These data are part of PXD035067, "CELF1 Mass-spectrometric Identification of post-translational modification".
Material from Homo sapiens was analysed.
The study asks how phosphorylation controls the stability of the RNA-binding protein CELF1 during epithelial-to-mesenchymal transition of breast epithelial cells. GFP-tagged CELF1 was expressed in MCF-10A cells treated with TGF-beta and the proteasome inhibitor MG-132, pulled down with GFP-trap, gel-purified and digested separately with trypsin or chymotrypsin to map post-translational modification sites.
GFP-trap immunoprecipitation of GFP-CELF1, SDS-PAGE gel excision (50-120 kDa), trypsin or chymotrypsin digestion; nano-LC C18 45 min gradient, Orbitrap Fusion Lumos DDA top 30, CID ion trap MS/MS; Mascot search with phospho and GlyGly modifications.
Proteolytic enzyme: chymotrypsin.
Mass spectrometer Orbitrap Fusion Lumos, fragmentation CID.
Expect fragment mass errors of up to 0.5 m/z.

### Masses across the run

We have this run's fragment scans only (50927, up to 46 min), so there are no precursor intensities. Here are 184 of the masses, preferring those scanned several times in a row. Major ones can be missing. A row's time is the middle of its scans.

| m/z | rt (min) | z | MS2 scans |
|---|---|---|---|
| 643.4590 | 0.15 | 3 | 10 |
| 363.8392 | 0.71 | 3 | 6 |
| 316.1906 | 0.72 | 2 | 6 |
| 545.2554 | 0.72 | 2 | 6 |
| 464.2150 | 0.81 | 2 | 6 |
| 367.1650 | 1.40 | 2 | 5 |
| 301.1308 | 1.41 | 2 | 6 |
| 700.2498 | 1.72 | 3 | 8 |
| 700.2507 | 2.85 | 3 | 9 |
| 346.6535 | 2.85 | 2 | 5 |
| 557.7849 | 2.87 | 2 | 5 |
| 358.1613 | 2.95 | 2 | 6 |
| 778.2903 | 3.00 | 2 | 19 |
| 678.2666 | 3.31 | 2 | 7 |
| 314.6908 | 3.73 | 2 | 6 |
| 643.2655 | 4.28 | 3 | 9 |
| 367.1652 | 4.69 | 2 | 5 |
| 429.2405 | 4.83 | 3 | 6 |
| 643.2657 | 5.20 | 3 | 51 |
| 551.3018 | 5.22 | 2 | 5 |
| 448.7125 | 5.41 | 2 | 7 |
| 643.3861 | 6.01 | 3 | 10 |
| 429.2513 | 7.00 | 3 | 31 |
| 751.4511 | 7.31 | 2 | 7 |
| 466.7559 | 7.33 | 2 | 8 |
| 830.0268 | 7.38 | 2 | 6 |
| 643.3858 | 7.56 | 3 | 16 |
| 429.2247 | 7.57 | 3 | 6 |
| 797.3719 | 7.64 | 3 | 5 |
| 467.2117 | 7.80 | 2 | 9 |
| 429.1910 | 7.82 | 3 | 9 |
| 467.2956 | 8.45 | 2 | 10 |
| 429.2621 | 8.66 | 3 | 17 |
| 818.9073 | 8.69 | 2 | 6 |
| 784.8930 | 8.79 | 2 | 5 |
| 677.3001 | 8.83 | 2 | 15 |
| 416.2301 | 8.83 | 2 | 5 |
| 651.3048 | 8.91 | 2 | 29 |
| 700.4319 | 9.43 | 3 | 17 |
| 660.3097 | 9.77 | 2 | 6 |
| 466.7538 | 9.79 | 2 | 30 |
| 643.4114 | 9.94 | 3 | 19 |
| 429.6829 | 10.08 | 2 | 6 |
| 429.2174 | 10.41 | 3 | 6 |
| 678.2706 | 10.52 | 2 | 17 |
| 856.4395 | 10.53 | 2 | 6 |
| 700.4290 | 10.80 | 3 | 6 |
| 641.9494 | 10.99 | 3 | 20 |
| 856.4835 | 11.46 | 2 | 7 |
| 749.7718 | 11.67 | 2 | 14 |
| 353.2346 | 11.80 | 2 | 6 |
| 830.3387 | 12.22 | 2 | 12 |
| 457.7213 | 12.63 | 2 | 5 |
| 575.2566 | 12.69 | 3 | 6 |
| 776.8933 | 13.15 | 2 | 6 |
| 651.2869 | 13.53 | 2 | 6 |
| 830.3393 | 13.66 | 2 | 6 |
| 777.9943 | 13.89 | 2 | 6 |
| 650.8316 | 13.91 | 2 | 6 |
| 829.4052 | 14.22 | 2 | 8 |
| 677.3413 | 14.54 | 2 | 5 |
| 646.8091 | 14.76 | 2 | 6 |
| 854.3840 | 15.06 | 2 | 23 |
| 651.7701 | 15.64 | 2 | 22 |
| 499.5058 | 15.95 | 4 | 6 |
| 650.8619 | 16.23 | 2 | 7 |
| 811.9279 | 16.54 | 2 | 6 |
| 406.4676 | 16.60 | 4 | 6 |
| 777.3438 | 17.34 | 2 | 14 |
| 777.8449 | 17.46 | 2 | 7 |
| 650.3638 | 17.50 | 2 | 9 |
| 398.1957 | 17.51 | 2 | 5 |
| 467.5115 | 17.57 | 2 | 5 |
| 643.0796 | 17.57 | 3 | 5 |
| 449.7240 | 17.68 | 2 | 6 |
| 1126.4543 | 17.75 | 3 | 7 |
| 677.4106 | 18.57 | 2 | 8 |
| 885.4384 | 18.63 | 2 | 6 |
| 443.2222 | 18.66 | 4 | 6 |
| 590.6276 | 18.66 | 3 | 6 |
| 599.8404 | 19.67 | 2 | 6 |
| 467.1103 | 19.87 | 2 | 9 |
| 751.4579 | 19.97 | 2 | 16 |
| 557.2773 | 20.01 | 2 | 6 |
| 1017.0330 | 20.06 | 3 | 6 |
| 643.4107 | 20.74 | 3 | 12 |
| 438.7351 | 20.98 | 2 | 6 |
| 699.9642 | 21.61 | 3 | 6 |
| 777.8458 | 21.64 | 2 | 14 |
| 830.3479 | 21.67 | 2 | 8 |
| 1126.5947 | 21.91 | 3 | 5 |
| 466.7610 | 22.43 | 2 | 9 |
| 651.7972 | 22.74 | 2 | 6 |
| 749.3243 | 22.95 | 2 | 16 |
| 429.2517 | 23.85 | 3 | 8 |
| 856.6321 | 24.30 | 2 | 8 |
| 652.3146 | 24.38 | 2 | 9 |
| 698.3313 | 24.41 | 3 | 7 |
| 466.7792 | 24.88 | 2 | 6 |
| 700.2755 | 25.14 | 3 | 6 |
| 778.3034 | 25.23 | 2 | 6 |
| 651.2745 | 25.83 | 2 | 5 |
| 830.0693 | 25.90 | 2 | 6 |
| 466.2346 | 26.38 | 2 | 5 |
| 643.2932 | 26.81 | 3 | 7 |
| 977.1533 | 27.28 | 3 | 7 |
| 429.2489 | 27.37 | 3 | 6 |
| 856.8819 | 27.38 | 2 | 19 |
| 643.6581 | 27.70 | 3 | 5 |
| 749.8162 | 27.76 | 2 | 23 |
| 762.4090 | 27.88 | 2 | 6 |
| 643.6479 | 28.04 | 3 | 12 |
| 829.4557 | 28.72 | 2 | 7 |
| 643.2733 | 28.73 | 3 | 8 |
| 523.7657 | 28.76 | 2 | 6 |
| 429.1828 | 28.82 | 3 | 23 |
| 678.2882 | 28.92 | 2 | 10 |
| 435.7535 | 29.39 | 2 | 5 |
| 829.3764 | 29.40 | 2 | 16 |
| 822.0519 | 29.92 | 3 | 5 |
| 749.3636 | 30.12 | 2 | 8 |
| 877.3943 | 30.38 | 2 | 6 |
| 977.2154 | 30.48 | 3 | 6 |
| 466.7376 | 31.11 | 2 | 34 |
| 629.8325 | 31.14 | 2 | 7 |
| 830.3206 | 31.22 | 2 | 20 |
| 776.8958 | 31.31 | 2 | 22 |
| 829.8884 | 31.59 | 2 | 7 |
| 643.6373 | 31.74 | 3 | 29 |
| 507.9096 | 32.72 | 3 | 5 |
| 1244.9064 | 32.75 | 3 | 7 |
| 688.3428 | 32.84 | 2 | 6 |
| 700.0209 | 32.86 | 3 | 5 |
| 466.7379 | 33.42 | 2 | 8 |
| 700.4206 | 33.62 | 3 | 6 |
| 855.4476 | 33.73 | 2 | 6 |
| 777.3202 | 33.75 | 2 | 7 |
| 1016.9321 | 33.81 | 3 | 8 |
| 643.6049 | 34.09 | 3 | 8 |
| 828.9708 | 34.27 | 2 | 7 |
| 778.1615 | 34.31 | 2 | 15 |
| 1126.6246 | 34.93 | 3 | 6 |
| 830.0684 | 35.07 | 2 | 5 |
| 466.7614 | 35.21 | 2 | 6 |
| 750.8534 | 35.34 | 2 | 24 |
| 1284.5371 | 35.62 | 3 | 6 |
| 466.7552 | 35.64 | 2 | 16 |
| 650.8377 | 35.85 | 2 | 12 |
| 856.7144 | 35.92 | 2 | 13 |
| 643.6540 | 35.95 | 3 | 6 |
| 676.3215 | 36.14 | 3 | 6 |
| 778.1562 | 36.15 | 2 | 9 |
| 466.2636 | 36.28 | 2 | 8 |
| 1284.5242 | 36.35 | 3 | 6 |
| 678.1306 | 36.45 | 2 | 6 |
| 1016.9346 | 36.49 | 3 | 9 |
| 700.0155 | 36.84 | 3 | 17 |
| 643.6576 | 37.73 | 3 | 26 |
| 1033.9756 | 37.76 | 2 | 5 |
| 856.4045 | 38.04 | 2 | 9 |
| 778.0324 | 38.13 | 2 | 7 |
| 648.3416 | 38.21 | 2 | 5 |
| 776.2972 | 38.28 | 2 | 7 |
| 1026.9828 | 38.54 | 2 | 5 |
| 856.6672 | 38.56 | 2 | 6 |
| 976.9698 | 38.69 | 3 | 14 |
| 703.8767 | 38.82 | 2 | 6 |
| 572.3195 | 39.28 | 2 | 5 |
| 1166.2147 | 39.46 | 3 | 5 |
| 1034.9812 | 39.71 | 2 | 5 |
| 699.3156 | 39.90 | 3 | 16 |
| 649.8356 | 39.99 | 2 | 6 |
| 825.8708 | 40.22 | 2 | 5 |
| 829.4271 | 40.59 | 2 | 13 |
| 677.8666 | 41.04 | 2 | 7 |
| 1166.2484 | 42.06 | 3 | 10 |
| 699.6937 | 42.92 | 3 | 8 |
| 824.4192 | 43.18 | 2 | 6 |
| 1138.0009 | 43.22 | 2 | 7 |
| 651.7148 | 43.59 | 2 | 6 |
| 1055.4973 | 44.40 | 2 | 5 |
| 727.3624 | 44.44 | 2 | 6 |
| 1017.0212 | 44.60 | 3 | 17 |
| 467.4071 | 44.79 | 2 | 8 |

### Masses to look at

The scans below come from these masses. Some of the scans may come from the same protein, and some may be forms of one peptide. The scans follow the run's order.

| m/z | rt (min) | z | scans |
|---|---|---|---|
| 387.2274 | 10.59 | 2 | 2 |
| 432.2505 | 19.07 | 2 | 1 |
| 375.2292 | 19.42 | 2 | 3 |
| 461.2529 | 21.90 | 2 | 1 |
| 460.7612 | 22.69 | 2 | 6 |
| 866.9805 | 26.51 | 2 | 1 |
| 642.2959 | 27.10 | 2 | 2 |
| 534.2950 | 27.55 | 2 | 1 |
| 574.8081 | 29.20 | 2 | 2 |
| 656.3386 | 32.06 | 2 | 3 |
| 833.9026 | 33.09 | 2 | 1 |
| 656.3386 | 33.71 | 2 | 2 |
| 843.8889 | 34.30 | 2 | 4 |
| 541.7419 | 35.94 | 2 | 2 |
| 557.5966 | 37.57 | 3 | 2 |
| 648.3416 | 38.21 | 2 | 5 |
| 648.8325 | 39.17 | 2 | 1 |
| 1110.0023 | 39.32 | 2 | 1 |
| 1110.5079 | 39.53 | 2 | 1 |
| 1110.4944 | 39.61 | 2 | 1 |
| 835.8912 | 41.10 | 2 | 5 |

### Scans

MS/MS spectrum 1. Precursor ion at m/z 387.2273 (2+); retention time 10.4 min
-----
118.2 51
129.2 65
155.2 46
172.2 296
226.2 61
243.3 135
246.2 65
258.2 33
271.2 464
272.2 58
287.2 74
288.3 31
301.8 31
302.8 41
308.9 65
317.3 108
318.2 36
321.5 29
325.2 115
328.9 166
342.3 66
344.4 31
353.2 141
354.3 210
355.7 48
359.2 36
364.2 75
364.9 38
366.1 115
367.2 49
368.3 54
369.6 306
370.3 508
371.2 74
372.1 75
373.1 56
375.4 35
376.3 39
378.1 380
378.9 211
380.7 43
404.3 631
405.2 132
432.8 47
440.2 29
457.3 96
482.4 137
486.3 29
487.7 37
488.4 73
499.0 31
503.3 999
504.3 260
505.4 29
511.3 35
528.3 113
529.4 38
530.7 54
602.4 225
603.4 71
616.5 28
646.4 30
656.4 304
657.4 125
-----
Peak assignments: {"y1 +V": 118.2, "y2 +K": 246.2, "y3 +A": 317.3, "y4 +S": 404.3, "y5 +V": 503.3, "y6 +V": 602.4, "b2 +GN": 172.2, "b3 +V": 271.2, "b4 +V": 370.3, "b5 +S": 457.3, "b6 +A": 528.3, "b7 +K": 656.4, "b7++": 328.9, "y5-NH3": 486.3, "b2-NH3": 155.2, "b4-NH3": 353.2, "b5-NH3": 440.2, "b6-NH3": 511.3, "a3": 243.3, "p-H2O++": 378.1, "b4 isotope": 371.2, "y4 isotope": 405.2, "y5 isotope": 504.3, "b6 isotope": 529.4, "y6 isotope": 603.4, "b7 isotope": 657.4}
Best match: GNVVSAKV - near certain, 99%
Protein: CUGBP Elav-like family member 1 (CELF1, Q92879)

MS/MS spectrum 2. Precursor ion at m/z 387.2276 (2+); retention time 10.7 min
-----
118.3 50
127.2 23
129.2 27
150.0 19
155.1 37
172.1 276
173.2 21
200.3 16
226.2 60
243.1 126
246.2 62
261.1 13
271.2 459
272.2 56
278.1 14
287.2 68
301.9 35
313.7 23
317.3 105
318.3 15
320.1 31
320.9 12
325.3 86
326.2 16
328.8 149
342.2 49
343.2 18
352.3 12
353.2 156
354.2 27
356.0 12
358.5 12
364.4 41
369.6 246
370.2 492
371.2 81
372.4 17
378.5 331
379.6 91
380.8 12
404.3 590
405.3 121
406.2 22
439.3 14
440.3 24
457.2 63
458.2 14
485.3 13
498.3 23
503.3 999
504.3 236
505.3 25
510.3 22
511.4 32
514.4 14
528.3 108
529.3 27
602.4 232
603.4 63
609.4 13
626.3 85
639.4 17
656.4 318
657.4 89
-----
The same precursor as scan 1 and at about the same time. Recurring here: that scan's b6, b7, b7++, y2, y3, y4, y5 and y6.
Peak assignments: {"y2 +KV": 246.2, "y3 +A": 317.3, "y4 +S": 404.3, "y5 +V": 503.3, "y6 +V": 602.4, "y6++": 301.9, "b2 +GN": 172.1, "b3 +V": 271.2, "b4 +V": 370.2, "b5 +S": 457.2, "b6 +A": 528.3, "b7 +K": 656.4, "b7++": 328.8, "b2-NH3": 155.1, "b4-NH3": 353.2, "b5-NH3": 440.3, "b6-H2O": 510.3, "b6-NH3": 511.4, "a3": 243.1, "a4": 342.2, "p-H2O++": 378.5, "b4-NH3 isotope": 354.2, "b4 isotope": 371.2, "y4 isotope": 405.3, "b5 isotope": 458.2, "y5 isotope": 504.3, "b6 isotope": 529.3, "y6 isotope": 603.4, "b7 isotope": 657.4}
Best match: GNVVSAKV - near certain, 99%
Protein: CUGBP Elav-like family member 1 (CELF1, Q92879)

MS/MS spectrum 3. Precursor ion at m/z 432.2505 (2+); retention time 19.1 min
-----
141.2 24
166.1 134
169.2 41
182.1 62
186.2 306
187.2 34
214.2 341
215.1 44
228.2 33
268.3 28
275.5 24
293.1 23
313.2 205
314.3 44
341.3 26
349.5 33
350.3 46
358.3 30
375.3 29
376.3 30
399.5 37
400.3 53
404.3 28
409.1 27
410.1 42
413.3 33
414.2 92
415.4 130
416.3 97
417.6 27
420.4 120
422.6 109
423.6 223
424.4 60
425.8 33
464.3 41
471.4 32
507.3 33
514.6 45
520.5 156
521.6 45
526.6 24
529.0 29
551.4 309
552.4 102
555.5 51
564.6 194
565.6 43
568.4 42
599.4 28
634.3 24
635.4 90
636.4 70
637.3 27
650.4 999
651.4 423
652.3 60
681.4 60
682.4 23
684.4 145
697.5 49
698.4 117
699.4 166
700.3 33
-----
Peak assignments: {"y1 +F": 166.1, "y4 +AKV": 464.3, "y5 +S": 551.4, "y6 +V": 650.4, "b2 +NV": 214.2, "b3 +V": 313.2, "b4 +S": 400.3, "b5 +A": 471.4, "b6 +K": 599.4, "b7 +V": 698.4, "b7-NH3": 681.4, "a2": 186.2, "p-H2O++": 423.6, "y5 isotope": 552.4, "y6 isotope": 651.4, "b7-NH3 isotope": 682.4}
Best match: NVVSAKVF - near certain, 99%
Protein: CUGBP Elav-like family member 1 (CELF1, Q92879)

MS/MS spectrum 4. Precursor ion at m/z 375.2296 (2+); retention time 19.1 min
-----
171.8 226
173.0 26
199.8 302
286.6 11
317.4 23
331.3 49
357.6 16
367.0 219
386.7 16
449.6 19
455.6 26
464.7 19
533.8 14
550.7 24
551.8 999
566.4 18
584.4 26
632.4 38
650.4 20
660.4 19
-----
Peak assignments: {"y5": 551.8, "b4": 357.6}
Best match: VVSAKVF - near certain, 99%
Protein: CUGBP Elav-like family member 1 (CELF1, Q92879) (or a close relative)

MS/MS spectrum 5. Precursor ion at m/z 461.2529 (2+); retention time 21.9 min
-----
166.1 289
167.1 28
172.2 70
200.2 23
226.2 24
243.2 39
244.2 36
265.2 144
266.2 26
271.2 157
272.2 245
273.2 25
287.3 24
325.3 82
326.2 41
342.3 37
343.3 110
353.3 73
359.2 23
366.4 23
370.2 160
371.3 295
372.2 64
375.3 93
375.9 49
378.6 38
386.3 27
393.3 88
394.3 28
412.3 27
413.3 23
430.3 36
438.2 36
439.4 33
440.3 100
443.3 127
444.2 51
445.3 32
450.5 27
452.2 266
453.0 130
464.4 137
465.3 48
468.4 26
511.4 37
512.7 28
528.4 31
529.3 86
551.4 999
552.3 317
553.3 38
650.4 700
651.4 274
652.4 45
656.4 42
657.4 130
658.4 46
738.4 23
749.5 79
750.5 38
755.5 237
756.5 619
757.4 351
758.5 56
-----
Relative to scan 3, the neutral mass is about 58.00 Da heavier. Recurring here: that scan's y1, y4, y5 and y6. Moved by the same mass: that scan's b2 to 272.2 (b3 here), b3 to 371.3 (b4 here), b5 to 529.3 (b6 here), b6 to 657.4 (b7 here), b7 to 756.5 (b8 here).
Peak assignments: {"y1 +F": 166.1, "y2 +V": 265.2, "y3 +K": 393.3, "y4 +A": 464.4, "y5 +S": 551.4, "y6 +V": 650.4, "y7 +V": 749.5, "b3 +GN[+0.9840]V": 272.2, "b4 +V": 371.3, "b6 +SA": 529.3, "b7 +K": 657.4, "b8 +V": 756.5, "b4-H2O": 353.3, "b5-H2O": 440.3, "b6-H2O": 511.4, "b8-H2O": 738.4, "a4": 343.3, "a5": 430.3, "y3-H2O or y7++": 375.3, "p-H2O++": 452.2, "b4 isotope": 372.2, "y3 isotope": 394.3, "y4 isotope": 465.3, "y5 isotope": 552.3, "y6 isotope": 651.4, "b7 isotope": 658.4, "y7 isotope": 750.5, "b8 isotope": 757.4}
Best match: GN[+0.9840]VVSAKVF - very likely, 95%
Protein: CUGBP Elav-like family member 1 (CELF1, Q92879)

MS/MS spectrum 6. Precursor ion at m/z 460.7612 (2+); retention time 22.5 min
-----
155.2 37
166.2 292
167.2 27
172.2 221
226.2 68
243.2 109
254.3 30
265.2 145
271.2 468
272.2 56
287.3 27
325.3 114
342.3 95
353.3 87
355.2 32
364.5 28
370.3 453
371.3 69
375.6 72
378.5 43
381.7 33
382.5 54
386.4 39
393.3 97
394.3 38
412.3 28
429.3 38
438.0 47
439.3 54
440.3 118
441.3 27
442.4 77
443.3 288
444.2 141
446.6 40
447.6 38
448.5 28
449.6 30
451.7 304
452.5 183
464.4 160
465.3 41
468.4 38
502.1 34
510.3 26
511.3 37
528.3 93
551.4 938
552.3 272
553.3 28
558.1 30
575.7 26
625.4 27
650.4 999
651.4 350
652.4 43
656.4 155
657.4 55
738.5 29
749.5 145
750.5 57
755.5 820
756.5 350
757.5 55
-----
Relative to scan 5, the neutral mass is about 0.98 Da lighter. The peaks in common include that scan's y1, y2, y3, y4, y5, y6 and y7.
Peak assignments: {"y1 +F": 166.2, "y2 +V": 265.2, "y3 +K": 393.3, "y4 +A": 464.4, "y5 +S": 551.4, "y6 +V": 650.4, "y7 +V": 749.5, "b2 +GN": 172.2, "b3 +V": 271.2, "b4 +V": 370.3, "b6 +SA": 528.3, "b7 +K": 656.4, "b8 +V": 755.5, "b2-NH3": 155.2, "b4-NH3": 353.3, "b5-H2O": 439.3, "b5-NH3": 440.3, "b6-H2O": 510.3, "b6-NH3": 511.3, "b8-NH3": 738.5, "a3": 243.2, "a4": 342.3, "a5": 429.3, "p-H2O++": 451.7, "b4 isotope": 371.3, "b5-NH3 isotope": 441.3, "y4 isotope": 465.3, "y5 isotope": 552.3, "y6 isotope": 651.4, "b7 isotope": 657.4, "y7 isotope": 750.5, "b8 isotope": 756.5}
Best match: GNVVSAKVF - near certain, 99%
Protein: CUGBP Elav-like family member 1 (CELF1, Q92879)

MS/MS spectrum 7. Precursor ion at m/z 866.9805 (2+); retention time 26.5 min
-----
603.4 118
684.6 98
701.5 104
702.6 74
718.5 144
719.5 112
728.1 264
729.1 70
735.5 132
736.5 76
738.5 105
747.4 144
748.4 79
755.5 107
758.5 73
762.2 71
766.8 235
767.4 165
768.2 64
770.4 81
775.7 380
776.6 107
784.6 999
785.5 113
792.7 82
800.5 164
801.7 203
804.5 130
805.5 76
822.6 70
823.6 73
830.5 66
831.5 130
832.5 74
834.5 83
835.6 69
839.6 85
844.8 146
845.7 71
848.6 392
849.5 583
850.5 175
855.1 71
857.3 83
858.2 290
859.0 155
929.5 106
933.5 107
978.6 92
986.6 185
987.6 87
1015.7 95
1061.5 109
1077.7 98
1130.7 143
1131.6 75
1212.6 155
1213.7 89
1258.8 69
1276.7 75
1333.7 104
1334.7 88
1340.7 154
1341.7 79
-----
Against scan 6, the neutral mass is about 812.44 Da heavier. Recurring here: that scan's b8. Moved by the same mass: scan 6's y1 to 978.6 (y8 here), y2 to 1077.7 (y9 here), y4 to 1276.7 (y11 here).
Peak assignments: {"y5": 603.4, "y6 +D": 718.5, "y7 +I": 831.5, "y8 +F": 978.6, "y9 +V": 1077.7, "y11 +AK": 1276.7, "b8": 755.5, "b10 +FI": 1015.7, "b11 +D": 1130.7, "y6-NH3": 701.5, "b8-NH3": 738.5, "p-H2O++": 858.2, "y7 isotope": 832.5, "b11 isotope": 1131.6}
Best match: GNVVSAKVFIDKQTNL - near certain, 99%
Protein: CUGBP Elav-like family member 1 (CELF1, Q92879)

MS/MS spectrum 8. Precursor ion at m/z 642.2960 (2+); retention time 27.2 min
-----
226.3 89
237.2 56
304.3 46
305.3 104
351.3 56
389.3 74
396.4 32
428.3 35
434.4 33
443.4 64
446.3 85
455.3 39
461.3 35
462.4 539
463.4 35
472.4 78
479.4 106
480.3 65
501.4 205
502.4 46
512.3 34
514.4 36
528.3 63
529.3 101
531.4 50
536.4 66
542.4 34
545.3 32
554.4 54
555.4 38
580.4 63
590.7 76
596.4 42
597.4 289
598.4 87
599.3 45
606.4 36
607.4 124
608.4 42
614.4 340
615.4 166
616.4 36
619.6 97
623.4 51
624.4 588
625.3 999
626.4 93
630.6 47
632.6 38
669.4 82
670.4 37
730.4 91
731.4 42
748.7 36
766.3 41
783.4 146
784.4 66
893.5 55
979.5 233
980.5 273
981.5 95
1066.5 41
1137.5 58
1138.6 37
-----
Peak assignments: {"y3 +SAQ": 305.3, "y5 +PV": 501.4, "y7 +DN": 730.4, "y8 +Y": 893.5, "y9 +S": 980.5, "b3 +GFV": 304.3, "b5 +SY": 554.4, "b6 +D": 669.4, "b7 +N": 783.4, "b9 +PV": 979.5, "b10 +S": 1066.5, "b11 +A": 1137.5, "y6-H2O": 597.4, "b5-H2O": 536.4, "b7-NH3": 766.3, "y5 isotope": 502.4, "y6-H2O isotope": 598.4, "b6 isotope": 670.4, "y7 isotope": 731.4, "b7 isotope": 784.4, "y9 isotope": 981.5, "b11 isotope": 1138.6}
Best match: GFVSYDNPVSAQ - near certain, 99%
Protein: CUGBP Elav-like family member 1 (CELF1, Q92879) (or a close relative)

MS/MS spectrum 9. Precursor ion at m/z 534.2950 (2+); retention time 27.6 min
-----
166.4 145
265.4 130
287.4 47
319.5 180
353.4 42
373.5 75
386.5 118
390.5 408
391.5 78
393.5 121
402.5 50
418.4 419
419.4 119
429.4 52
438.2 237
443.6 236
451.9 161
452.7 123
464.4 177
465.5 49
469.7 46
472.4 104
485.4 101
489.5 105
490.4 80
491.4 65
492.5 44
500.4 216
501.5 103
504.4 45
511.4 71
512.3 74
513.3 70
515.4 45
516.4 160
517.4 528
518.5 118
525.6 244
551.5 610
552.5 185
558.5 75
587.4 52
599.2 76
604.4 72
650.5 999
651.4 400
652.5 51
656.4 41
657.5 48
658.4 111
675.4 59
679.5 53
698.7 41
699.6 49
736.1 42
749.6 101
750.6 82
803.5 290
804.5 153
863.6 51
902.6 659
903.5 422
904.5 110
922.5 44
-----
Against scan 6, the neutral mass is about 147.07 Da heavier. Shared peaks include scan 6's y1, y2, y3, y4, y5, y6 and y7. Moved by the same mass: that scan's b2 to 319.5 (b3 here), b3 to 418.4 (b4 here), b4 to 517.4 (b5 here), b6 to 675.4 (b7 here), b7 to 803.5 (b8 here).
Peak assignments: {"y1 +F": 166.4, "y2 +V": 265.4, "y3 +K": 393.5, "y4 +A": 464.4, "y5 +S": 551.5, "y6 +V": 650.5, "y7 +V": 749.6, "y8 +N": 863.6, "b3 +FGN": 319.5, "b4 +V": 418.4, "b5 +V": 517.4, "b6 +S": 604.4, "b7 +A": 675.4, "b8 +K": 803.5, "b9 +V": 902.6, "b5-NH3": 500.4, "b6-NH3": 587.4, "b7-H2O": 657.5, "b7-NH3": 658.4, "b9++ or y9-H2O++": 451.9, "p-H2O++": 525.6, "b4 isotope": 419.4, "y4 isotope": 465.5, "b5 isotope": 518.5, "y5 isotope": 552.5, "y6 isotope": 651.4, "b8 isotope": 804.5, "b9 isotope": 903.5}
Best match: FGNVVSAKVF - near certain, 99%
Protein: CUGBP Elav-like family member 1 (CELF1, Q92879)

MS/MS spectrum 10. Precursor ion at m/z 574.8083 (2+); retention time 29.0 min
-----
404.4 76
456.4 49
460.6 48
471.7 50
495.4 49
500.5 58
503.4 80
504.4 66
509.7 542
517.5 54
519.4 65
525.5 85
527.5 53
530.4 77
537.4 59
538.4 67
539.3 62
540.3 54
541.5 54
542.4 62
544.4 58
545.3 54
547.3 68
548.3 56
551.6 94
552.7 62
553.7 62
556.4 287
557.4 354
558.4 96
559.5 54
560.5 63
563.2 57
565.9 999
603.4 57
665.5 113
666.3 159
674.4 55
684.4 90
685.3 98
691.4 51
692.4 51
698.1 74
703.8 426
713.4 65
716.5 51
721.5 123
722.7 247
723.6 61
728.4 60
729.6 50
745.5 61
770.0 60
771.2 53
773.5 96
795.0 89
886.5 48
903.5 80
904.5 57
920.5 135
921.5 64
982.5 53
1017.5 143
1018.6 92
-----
Against scan 2, the neutral mass is about 375.16 Da heavier. Recurring here: that scan's y4 and y5. Shifted by that mass: scan 2's b2 to 547.3 (b5 here), b4 to 745.5 (b7 here), b6 to 903.5 (b9 here).
Peak assignments: {"y4": 404.4, "y5 +V": 503.4, "y7 +NV": 716.5, "y8 +G": 773.5, "y9 +F": 920.5, "y10 +P": 1017.5, "y10++": 509.7, "b5": 547.3, "b7 +VV": 745.5, "b9 +SA": 903.5, "b7-NH3": 728.4, "b9-NH3": 886.5, "p-H2O++": 565.9, "b9 isotope": 904.5, "y9 isotope": 921.5, "y10 isotope": 1018.6}
Best match: MPFGNVVSAKV - near certain, 99%
Protein: CUGBP Elav-like family member 1 (CELF1, Q92879)

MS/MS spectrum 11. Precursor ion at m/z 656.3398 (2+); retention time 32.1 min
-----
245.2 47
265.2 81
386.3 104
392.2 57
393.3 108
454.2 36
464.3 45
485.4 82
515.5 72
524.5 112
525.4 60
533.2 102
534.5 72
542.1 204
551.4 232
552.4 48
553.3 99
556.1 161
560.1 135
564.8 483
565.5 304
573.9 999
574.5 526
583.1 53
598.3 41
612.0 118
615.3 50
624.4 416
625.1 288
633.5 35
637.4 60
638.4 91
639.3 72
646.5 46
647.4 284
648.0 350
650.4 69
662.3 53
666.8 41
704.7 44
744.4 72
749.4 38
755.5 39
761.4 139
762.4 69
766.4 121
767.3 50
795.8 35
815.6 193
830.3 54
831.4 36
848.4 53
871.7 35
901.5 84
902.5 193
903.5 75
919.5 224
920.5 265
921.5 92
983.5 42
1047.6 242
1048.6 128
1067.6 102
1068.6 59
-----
Relative to scan 9, this peptide measures about 244.09 Da heavier. Shared peaks include that scan's y2, y3, y4, y5, y6 and y7. Shifted by that mass: that scan's b4 to 662.3 (b6 here), b5 to 761.4 (b7 here), b6 to 848.4 (b8 here), b7 to 919.5 (b9 here), b8 to 1047.6 (b10 here).
Peak assignments: {"y2 +VF": 265.2, "y3 +K": 393.3, "y4 +A": 464.3, "y5 +S": 551.4, "y6 +V": 650.4, "y7 +V": 749.4, "y9 +GN": 920.5, "y10 +F": 1067.6, "b2 +M[+15.9949]P": 245.2, "b3 +F": 392.2, "b6 +GNV": 662.3, "b7 +V": 761.4, "b8 +S": 848.4, "b9 +A": 919.5, "b10 +K": 1047.6, "b10++": 524.5, "b7-NH3": 744.4, "b9-H2O": 901.5, "b9-NH3": 902.5, "b11++ or y11-H2O++": 573.9, "p-H2O++": 647.4, "y5 isotope": 552.4, "b7 isotope": 762.4, "y9 isotope": 921.5, "b10 isotope": 1048.6, "y10 isotope": 1068.6}
Best match: M[+15.9949]PFGNVVSAKVF - near certain, 99%
Protein: CUGBP Elav-like family member 1 (CELF1, Q92879)

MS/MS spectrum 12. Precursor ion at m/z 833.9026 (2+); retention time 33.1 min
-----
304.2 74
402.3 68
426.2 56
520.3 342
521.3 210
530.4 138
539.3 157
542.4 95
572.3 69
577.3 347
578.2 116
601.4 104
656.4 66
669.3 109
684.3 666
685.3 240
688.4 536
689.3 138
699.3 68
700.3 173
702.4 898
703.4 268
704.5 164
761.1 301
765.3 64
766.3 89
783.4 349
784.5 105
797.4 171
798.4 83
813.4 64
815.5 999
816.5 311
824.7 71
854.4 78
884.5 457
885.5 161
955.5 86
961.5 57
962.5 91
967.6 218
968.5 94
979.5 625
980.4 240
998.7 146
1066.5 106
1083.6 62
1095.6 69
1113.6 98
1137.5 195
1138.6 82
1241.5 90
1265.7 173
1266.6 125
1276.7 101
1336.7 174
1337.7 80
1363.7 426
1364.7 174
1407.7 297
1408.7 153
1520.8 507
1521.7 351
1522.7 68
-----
Compared with scan 8, this peptide measures about 383.21 Da heavier. Shared peaks include scan 8's b3, b6, b7, b9, b10 and b11. Shifted by that mass: that scan's y3 to 688.4 (y7 here), y5 to 884.5 (y9 here), y7 to 1113.6 (y11 here), y8 to 1276.7 (y12 here), y9 to 1363.7 (y13 here).
Peak assignments: {"y4": 402.3, "y5 +Q": 530.4, "y6 +A": 601.4, "y7 +S": 688.4, "y9 +PV": 884.5, "y10 +N": 998.7, "y11 +D": 1113.6, "y12 +Y": 1276.7, "y13 +S": 1363.7, "b3 +GFV": 304.2, "b6 +SYD": 669.3, "b7 +N": 783.4, "b9 +PV": 979.5, "b10 +S": 1066.5, "b11 +A": 1137.5, "b12 +Q": 1265.7, "b13 +A": 1336.7, "b14 +A": 1407.7, "b15 +I": 1520.8, "y11-H2O": 1095.6, "b7-H2O": 765.3, "b7-NH3": 766.3, "b9-H2O": 961.5, "b9-NH3": 962.5, "y7 isotope": 689.3, "b7 isotope": 784.5, "y9 isotope": 885.5, "b9 isotope": 980.4, "b11 isotope": 1138.6, "b12 isotope": 1266.6, "b13 isotope": 1337.7, "y13 isotope": 1364.7, "b14 isotope": 1408.7, "b15 isotope": 1521.7}
Best match: GFVSYDNPVSAQAAIQ - near certain, 99%
Protein: CUGBP Elav-like family member 1 (CELF1, Q92879) (or a close relative)

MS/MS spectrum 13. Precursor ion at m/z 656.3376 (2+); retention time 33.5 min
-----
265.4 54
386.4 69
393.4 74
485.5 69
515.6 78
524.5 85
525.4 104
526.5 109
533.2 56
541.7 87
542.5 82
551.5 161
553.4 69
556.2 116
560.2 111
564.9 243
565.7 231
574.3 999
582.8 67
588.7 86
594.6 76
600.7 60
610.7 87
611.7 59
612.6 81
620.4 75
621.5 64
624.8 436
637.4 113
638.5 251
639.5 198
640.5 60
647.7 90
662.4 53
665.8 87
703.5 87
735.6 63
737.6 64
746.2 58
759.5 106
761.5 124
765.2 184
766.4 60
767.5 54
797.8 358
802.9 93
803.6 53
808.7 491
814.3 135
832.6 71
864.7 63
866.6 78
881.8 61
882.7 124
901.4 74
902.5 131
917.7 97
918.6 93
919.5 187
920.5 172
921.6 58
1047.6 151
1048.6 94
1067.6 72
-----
Same precursor as scan 11. Shared peaks include that scan's b7, b9, b10, b10++, y3, y5, y9 and y10.
Peak assignments: {"y3 +KVF": 393.4, "y5 +SA": 551.5, "y9": 920.5, "y10 +F": 1067.6, "b6": 662.4, "b7 +V": 761.5, "b9 +SA": 919.5, "b10 +K": 1047.6, "b10++": 524.5, "b9-H2O": 901.4, "b9-NH3": 902.5, "b11++ or y11-H2O++": 574.3, "y9 isotope": 921.6, "b10 isotope": 1048.6}
Best match: M[+15.9949]PFGNVVSAKVF - near certain, 99%
Protein: CUGBP Elav-like family member 1 (CELF1, Q92879)

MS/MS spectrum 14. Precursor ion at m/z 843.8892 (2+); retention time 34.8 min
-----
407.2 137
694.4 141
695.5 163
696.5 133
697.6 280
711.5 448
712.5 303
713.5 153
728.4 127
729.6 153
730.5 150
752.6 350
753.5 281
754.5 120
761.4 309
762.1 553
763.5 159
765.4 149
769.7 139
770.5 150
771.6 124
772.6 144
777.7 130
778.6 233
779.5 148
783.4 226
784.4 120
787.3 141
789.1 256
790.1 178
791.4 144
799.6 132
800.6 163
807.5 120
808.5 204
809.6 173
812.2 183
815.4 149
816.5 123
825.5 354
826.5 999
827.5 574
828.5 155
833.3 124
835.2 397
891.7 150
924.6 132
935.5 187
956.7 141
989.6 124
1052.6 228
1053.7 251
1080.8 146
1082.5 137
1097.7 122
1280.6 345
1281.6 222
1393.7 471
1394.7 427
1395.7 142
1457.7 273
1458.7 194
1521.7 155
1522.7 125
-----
Peak assignments: {"y3 +LQM[+15.9949]": 407.2, "y6 +QDI": 763.5, "y8 +GD": 935.5, "y9 +F": 1082.5, "b6": 752.6, "b8 +GD": 924.6, "b9 +Q": 1052.6, "b11 +DI": 1280.6, "b12 +L": 1393.7, "b13 +Q": 1521.7, "b13++": 761.4, "b7-H2O": 791.4, "p-H2O++": 835.2, "b11 isotope": 1281.6, "b12 isotope": 1394.7, "b13 isotope": 1522.7}
Best match: HLPQEFGDQDILQM[+15.9949] - toss-up, 50% / HLPQEFGDQDLLQM[+15.9949] - toss-up, 50%
I/L variants: identical fragment masses.
Protein: CUGBP Elav-like family member 1 (CELF1, Q92879) (or a close relative)

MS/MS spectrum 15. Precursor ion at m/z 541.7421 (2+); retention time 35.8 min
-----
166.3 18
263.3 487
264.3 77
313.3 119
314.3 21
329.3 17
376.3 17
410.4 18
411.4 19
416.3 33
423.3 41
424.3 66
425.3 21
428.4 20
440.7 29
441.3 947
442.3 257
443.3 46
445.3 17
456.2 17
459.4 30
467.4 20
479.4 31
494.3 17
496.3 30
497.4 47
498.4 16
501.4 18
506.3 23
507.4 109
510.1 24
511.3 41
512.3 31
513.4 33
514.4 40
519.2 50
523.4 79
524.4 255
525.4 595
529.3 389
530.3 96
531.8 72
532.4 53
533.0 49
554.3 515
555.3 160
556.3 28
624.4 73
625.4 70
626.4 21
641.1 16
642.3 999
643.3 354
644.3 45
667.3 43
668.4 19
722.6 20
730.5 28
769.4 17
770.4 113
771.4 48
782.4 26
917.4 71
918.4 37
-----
Peak assignments: {"y2 +M[+15.9949]F": 313.3, "y3 +Q": 441.3, "y4 +L": 554.3, "y5 +L": 667.3, "y6 +D": 782.4, "b4": 416.3, "b5 +L": 529.3, "b6 +L": 642.3, "b7 +Q": 770.4, "b8 +M[+15.9949]": 917.4, "y3-H2O": 423.3, "y3-NH3": 424.3, "b5-H2O": 511.3, "b6-H2O": 624.4, "y3-NH3 isotope": 425.3, "y3 isotope": 442.3, "b5 isotope": 530.3, "y4 isotope": 555.3, "b6 isotope": 643.3, "y5 isotope": 668.4, "b7 isotope": 771.4, "b8 isotope": 918.4}
Best match: GDQDLLQM[+15.9949]F - toss-up, 50% / GDQDILQM[+15.9949]F - toss-up, 50%
I/L variants: identical fragment masses.
Protein: CUGBP Elav-like family member 1 (CELF1, Q92879) (or a close relative)

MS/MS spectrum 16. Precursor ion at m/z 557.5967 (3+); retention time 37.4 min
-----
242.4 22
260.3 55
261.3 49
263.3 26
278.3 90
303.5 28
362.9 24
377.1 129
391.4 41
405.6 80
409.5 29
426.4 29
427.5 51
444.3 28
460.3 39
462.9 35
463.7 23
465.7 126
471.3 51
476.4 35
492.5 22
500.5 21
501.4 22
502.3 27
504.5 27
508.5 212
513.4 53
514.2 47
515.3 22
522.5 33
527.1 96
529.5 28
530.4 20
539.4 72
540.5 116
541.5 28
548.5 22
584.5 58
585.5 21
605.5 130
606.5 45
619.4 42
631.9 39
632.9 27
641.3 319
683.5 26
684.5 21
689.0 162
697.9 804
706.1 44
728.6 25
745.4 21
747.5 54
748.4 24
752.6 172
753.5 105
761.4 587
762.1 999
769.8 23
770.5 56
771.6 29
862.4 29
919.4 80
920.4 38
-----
Peak assignments: {"y2 +QM": 278.3, "y3 +L": 391.4, "y4 +I": 504.5, "y5 +D": 619.4, "y6 +Q": 747.5, "y7 +D": 862.4, "y8 +G": 919.4, "b4": 476.4, "b5 +E": 605.5, "b6 +F": 752.6, "b6++": 377.1, "b7++ +G": 405.6, "b9++ +DQ": 527.1, "b11++ +DI": 641.3, "b13++ +LQ": 761.4, "b5 isotope": 606.5, "y6 isotope": 748.4, "b6 isotope": 753.5, "y8 isotope": 920.4}
Best match: HLPQEFGDQDILQM - toss-up, 50% / HLPQEFGDQDLLQM - toss-up, 50%
I/L variants: identical fragment masses.
Protein: CUGBP Elav-like family member 1 (CELF1, Q92879) (or a close relative)

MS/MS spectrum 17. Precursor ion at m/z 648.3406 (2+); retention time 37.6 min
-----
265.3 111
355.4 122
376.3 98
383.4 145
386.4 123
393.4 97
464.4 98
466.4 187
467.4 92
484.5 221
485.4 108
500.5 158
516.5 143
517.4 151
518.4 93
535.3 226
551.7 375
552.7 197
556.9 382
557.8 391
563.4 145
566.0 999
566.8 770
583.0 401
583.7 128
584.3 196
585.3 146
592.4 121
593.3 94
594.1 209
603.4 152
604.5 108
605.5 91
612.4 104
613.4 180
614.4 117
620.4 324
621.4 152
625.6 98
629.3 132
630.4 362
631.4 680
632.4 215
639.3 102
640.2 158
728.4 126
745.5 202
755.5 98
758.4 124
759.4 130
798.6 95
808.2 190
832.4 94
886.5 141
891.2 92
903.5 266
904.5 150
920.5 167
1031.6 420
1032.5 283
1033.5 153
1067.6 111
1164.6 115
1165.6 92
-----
Compared with scan 13, this peptide measures about 15.99 Da lighter. The peaks in common include scan 13's y3, y9 and y10. Moved by the same mass: that scan's b7 to 745.5, b9 to 903.5, b10 to 1031.6.
Peak assignments: {"y2 +VF": 265.3, "y3 +K": 393.4, "y4 +A": 464.4, "y9": 920.5, "y10 +F": 1067.6, "y11 +P": 1164.6, "y11++": 583.0, "b7": 745.5, "b8 +S": 832.4, "b9 +A": 903.5, "b10 +K": 1031.6, "b11++ +V": 566.0, "b6-NH3": 629.3, "b7-NH3": 728.4, "b9-NH3": 886.5, "b3 or y3-NH3": 376.3, "p-H2O++": 639.3, "b9 isotope": 904.5, "b10 isotope": 1032.5, "y11 isotope": 1165.6}
Best match: MPFGNVVSAKVF - near certain, 99%
Protein: CUGBP Elav-like family member 1 (CELF1, Q92879)

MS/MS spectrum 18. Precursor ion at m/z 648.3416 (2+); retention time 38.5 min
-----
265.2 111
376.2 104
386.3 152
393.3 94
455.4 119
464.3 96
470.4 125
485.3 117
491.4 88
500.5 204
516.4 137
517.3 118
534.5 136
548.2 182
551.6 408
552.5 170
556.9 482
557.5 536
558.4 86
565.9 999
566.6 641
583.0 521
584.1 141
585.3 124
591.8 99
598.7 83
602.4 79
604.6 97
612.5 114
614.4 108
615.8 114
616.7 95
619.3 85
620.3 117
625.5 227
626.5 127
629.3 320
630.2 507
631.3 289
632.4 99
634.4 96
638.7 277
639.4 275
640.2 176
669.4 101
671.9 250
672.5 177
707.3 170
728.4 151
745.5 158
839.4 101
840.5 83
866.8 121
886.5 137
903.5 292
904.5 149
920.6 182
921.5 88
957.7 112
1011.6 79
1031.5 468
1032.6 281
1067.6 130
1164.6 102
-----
Same precursor as scan 17. The peaks in common include scan 17's b11++, y2, y3, y4, y9, y10, y11 and y11++.
Peak assignments: {"y2 +VF": 265.2, "y3 +K": 393.3, "y4 +A": 464.3, "y9": 920.6, "y10 +F": 1067.6, "y10++": 534.5, "y11 +P": 1164.6, "y11++": 583.0, "b3 +MPF": 376.2, "b7": 745.5, "b9 +SA": 903.5, "b10 +K": 1031.5, "b11++ +V": 565.9, "b6-NH3": 629.3, "b7-NH3": 728.4, "b9-NH3": 886.5, "p-H2O++": 639.4, "b9 isotope": 904.5, "y9 isotope": 921.5, "b10 isotope": 1032.6}
Best match: MPFGNVVSAKVF - near certain, 99%
Protein: CUGBP Elav-like family member 1 (CELF1, Q92879)

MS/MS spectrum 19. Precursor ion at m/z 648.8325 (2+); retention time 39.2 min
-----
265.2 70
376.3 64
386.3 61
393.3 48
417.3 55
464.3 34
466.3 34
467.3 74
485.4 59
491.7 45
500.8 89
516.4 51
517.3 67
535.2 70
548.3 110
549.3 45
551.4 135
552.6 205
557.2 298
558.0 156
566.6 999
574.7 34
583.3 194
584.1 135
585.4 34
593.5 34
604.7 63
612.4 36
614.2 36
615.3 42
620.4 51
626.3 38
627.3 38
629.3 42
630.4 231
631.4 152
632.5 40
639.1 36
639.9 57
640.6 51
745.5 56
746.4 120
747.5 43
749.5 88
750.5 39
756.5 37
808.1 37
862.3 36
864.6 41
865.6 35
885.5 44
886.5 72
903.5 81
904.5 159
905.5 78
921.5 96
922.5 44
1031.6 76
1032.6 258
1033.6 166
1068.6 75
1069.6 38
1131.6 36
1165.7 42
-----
Compared with scan 18, this peptide measures about 0.98 Da heavier. The peaks in common include scan 18's y2, y3, y4 and y11++.
Peak assignments: {"y2 +VF": 265.2, "y3 +K": 393.3, "y4 +A": 464.3, "y5 +S": 551.4, "y7 +VV": 749.5, "y8 +N[+0.9840]": 864.6, "y9 +G": 921.5, "y10 +F": 1068.6, "y11 +P": 1165.7, "y11++": 583.3, "b5": 548.3, "b7 +VV": 746.4, "b9 +SA": 904.5, "b10 +K": 1032.6, "b11 +V": 1131.6, "b11++": 566.6, "y9-H2O": 903.5, "b6-H2O": 629.3, "b6-NH3": 630.4, "b9-H2O": 886.5, "p-H2O++": 639.9, "b5 isotope": 549.3, "b7 isotope": 747.5, "y7 isotope": 750.5, "b9 isotope": 905.5, "y9 isotope": 922.5, "b10 isotope": 1033.6, "y10 isotope": 1069.6}
Best match: MPFGN[+0.9840]VVSAKVF - near certain, 98%
Protein: CUGBP Elav-like family member 1 (CELF1, Q92879)

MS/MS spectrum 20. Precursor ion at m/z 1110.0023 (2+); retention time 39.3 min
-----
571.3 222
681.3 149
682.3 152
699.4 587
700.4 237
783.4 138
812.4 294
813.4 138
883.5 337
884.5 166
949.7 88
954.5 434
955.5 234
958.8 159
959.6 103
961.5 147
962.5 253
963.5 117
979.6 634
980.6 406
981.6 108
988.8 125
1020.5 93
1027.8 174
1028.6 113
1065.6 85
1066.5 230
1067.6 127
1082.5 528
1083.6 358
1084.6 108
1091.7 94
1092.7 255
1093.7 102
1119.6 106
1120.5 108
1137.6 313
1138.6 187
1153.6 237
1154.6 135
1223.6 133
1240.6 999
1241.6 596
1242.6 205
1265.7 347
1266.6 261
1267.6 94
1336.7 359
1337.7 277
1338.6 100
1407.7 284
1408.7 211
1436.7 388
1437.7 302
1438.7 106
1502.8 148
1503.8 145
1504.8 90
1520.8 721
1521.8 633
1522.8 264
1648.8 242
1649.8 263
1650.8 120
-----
Compared with scan 12, the neutral mass is about 552.20 Da heavier. Recurring here: that scan's b7, b9, b10, b11, b12, b13, b14 and b15. Shifted by that mass: scan 12's y4 to 954.5 (y9 here), y5 to 1082.5 (y10 here), y6 to 1153.6 (y11 here), y7 to 1240.6 (y12 here), y9 to 1436.7 (y14 here).
Peak assignments: {"y5": 571.3, "y6 +Q": 699.4, "y7 +I": 812.4, "y8 +A": 883.5, "y9 +A": 954.5, "y10 +Q": 1082.5, "y11 +A": 1153.6, "y12 +S": 1240.6, "y14 +PV": 1436.7, "b7": 783.4, "b9 +PV": 979.6, "b10 +S": 1066.5, "b11 +A": 1137.6, "b12 +Q": 1265.7, "b13 +A": 1336.7, "b14 +A": 1407.7, "b15 +I": 1520.8, "b16 +Q": 1648.8, "y6-H2O": 681.3, "y6-NH3": 682.3, "y10-NH3": 1065.6, "y12-NH3": 1223.6, "b9-H2O": 961.5, "b9-NH3": 962.5, "b11-H2O": 1119.6, "b11-NH3": 1120.5, "b15-H2O": 1502.8, "y6 isotope": 700.4, "y7 isotope": 813.4, "y8 isotope": 884.5, "y9 isotope": 955.5, "b9-NH3 isotope": 963.5, "b9 isotope": 980.6, "b10 isotope": 1067.6, "y10 isotope": 1083.6, "b11 isotope": 1138.6, "y11 isotope": 1154.6, "y12 isotope": 1241.6, "b12 isotope": 1266.6, "b13 isotope": 1337.7, "b14 isotope": 1408.7, "y14 isotope": 1437.7, "b15 isotope": 1521.8, "b16 isotope": 1649.8}
Best match: GFVSYDNPVSAQAAIQSM[+15.9949]NGF - very likely, 90%
Protein: CUGBP Elav-like family member 1 (CELF1, Q92879)

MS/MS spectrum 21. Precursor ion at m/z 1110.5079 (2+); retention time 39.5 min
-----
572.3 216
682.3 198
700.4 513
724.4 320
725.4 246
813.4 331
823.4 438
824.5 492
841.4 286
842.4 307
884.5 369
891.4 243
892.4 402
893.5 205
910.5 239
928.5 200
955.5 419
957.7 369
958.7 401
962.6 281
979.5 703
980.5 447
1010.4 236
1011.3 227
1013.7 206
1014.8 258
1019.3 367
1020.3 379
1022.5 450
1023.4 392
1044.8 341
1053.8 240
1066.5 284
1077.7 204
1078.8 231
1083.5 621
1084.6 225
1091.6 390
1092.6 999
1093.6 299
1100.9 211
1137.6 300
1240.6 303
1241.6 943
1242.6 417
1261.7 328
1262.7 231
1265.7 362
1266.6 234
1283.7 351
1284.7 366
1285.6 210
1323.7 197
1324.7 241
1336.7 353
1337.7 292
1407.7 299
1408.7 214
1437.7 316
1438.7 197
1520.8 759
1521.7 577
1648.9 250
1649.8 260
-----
Against scan 20, this peptide measures about 1.01 Da heavier. Shared peaks include scan 20's b9, b10, b11, b12, b13, b14, b15 and b16.
Peak assignments: {"y5": 572.3, "y6 +Q": 700.4, "y7 +I": 813.4, "y8 +A": 884.5, "y9 +A": 955.5, "y10 +Q": 1083.5, "y12 +SA": 1241.6, "y14 +PV": 1437.7, "b9": 979.5, "b10 +S": 1066.5, "b11 +A": 1137.6, "b12 +Q": 1265.7, "b13 +A": 1336.7, "b14 +A": 1407.7, "b15 +I": 1520.8, "b16 +Q": 1648.9, "y6-H2O": 682.3, "y13-NH3": 1323.7, "b9-NH3": 962.6, "b9 isotope": 980.5, "y10 isotope": 1084.6, "y12 isotope": 1242.6, "b12 isotope": 1266.6, "b13 isotope": 1337.7, "b14 isotope": 1408.7, "y14 isotope": 1438.7, "b15 isotope": 1521.7, "b16 isotope": 1649.8}
Best match: GFVSYDNPVSAQAAIQSM[+15.9949]N[+0.9840]GF - toss-up, 60% / something else - toss-up, 40%
Protein: CUGBP Elav-like family member 1 (CELF1, Q92879), if the peptide is right

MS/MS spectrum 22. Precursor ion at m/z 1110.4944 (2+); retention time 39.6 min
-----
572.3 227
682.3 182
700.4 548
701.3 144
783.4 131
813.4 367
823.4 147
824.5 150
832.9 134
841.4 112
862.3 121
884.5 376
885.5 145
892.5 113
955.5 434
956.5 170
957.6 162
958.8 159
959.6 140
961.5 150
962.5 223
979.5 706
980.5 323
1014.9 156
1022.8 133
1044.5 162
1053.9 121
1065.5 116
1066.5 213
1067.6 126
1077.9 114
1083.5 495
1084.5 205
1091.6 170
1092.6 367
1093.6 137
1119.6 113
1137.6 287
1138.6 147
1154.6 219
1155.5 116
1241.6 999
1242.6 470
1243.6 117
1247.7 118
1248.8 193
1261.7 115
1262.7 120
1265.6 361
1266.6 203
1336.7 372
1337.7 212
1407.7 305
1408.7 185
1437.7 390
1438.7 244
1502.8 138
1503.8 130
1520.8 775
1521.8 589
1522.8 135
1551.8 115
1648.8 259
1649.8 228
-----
Against scan 20, this peptide measures about 0.98 Da heavier. Recurring here: scan 20's b9, b10, b11, b12, b13, b14, b15 and b16.
Peak assignments: {"y5": 572.3, "y6 +Q": 700.4, "y7 +I": 813.4, "y8 +A": 884.5, "y9 +A": 955.5, "y10 +Q": 1083.5, "y11 +A": 1154.6, "y12 +S": 1241.6, "y14 +PV": 1437.7, "y15 +N": 1551.8, "b7": 783.4, "b9 +PV": 979.5, "b10 +S": 1066.5, "b11 +A": 1137.6, "b12 +Q": 1265.6, "b13 +A": 1336.7, "b14 +A": 1407.7, "b15 +I": 1520.8, "b16 +Q": 1648.8, "y6-H2O": 682.3, "y10-H2O": 1065.5, "b9-H2O": 961.5, "b9-NH3": 962.5, "b11-H2O": 1119.6, "b12-H2O": 1247.7, "b15-H2O": 1502.8, "y6 isotope": 701.3, "y8 isotope": 885.5, "y9 isotope": 956.5, "b9 isotope": 980.5, "b10 isotope": 1067.6, "y10 isotope": 1084.5, "b11 isotope": 1138.6, "y11 isotope": 1155.5, "y12 isotope": 1242.6, "b12 isotope": 1266.6, "b13 isotope": 1337.7, "b14 isotope": 1408.7, "y14 isotope": 1438.7, "b15 isotope": 1521.8, "b16 isotope": 1649.8}
Best match: GFVSYDNPVSAQAAIQSM[+15.9949]N[+0.9840]GF - very likely, 95%
Protein: CUGBP Elav-like family member 1 (CELF1, Q92879)

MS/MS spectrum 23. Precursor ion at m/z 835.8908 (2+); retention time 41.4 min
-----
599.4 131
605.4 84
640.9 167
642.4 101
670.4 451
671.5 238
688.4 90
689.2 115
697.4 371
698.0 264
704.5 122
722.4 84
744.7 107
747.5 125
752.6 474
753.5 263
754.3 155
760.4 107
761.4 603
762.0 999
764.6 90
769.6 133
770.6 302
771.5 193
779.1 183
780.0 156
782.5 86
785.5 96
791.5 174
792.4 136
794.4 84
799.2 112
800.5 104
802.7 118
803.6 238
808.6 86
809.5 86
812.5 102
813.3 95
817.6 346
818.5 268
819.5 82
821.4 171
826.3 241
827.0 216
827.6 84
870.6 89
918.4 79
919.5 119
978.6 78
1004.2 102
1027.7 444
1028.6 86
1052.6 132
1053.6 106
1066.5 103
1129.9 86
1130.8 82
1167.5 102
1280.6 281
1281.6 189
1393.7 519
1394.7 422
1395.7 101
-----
Peak assignments: {"y6": 747.5, "y8 +GD": 919.5, "y9 +F": 1066.5, "b5": 605.4, "b6 +F": 752.6, "b7 +G": 809.5, "b9 +DQ": 1052.6, "b10 +D": 1167.5, "b11 +I": 1280.6, "b12 +L": 1393.7, "b12++": 697.4, "b13++ +Q": 761.4, "b7-H2O": 791.5, "p-H2O++": 827.0, "b6 isotope": 753.5, "b9 isotope": 1053.6, "b11 isotope": 1281.6, "b12 isotope": 1394.7}
Best match: HLPQEFGDQDILQM - toss-up, 50% / HLPQEFGDQDLLQM - toss-up, 50%
I/L variants: identical fragment masses.
Protein: CUGBP Elav-like family member 1 (CELF1, Q92879) (or a close relative)

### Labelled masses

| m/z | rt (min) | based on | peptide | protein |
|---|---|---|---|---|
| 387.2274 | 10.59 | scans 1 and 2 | GNVVSAKV | CELF1 |
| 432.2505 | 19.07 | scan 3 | NVVSAKVF | CELF1 |
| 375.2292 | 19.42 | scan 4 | VVSAKVF | CELF1 (or a close relative) |
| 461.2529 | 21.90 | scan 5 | GN[+0.9840]VVSAKVF | CELF1 |
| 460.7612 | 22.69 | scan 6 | GNVVSAKVF | CELF1 |
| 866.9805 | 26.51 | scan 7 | GNVVSAKVFIDKQTNL | CELF1 |
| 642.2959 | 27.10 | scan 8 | GFVSYDNPVSAQ | CELF1 (or a close relative) |
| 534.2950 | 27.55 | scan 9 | FGNVVSAKVF | CELF1 |
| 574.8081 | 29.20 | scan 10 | MPFGNVVSAKV | CELF1 |
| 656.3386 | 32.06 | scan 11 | M[+15.9949]PFGNVVSAKVF | CELF1 |
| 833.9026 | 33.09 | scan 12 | GFVSYDNPVSAQAAIQ | CELF1 (or a close relative) |
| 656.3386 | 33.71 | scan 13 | M[+15.9949]PFGNVVSAKVF | CELF1 |
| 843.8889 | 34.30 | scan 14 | HLPQEFGDQDILQM[+15.9949] (I or L uncertain) | CELF1 (or a close relative) |
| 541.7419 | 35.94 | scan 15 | GDQDLLQM[+15.9949]F (I or L uncertain) | CELF1 (or a close relative) |
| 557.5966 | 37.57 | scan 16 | HLPQEFGDQDILQM (I or L uncertain) | CELF1 (or a close relative) |
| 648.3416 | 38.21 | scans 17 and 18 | MPFGNVVSAKVF | CELF1 |
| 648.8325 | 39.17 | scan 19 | MPFGN[+0.9840]VVSAKVF | CELF1 |
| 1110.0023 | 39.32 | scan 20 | GFVSYDNPVSAQAAIQSM[+15.9949]NGF | CELF1 |
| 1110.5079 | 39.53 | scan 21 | GFVSYDNPVSAQAAIQSM[+15.9949]N[+0.9840]GF (uncertain) | CELF1, if the peptide is right |
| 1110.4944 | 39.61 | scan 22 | GFVSYDNPVSAQAAIQSM[+15.9949]N[+0.9840]GF | CELF1 |
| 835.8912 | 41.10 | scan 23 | HLPQEFGDQDILQM (I or L uncertain) | CELF1 (or a close relative) |

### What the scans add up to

- Scans 1, 2, 3, 4, 5, 6, 7, 8, 9, 10, 11, 12, 13, 14, 15, 16, 17, 18, 19, 20, 22 and 23: 13 peptides of CUGBP Elav-like family member 1 (CELF1, Q92879). These scans cover residues 407-440 and 445-465 of its 486 residues. 5 of the peptides could also come from a close relative. Scan 21 may belong here too.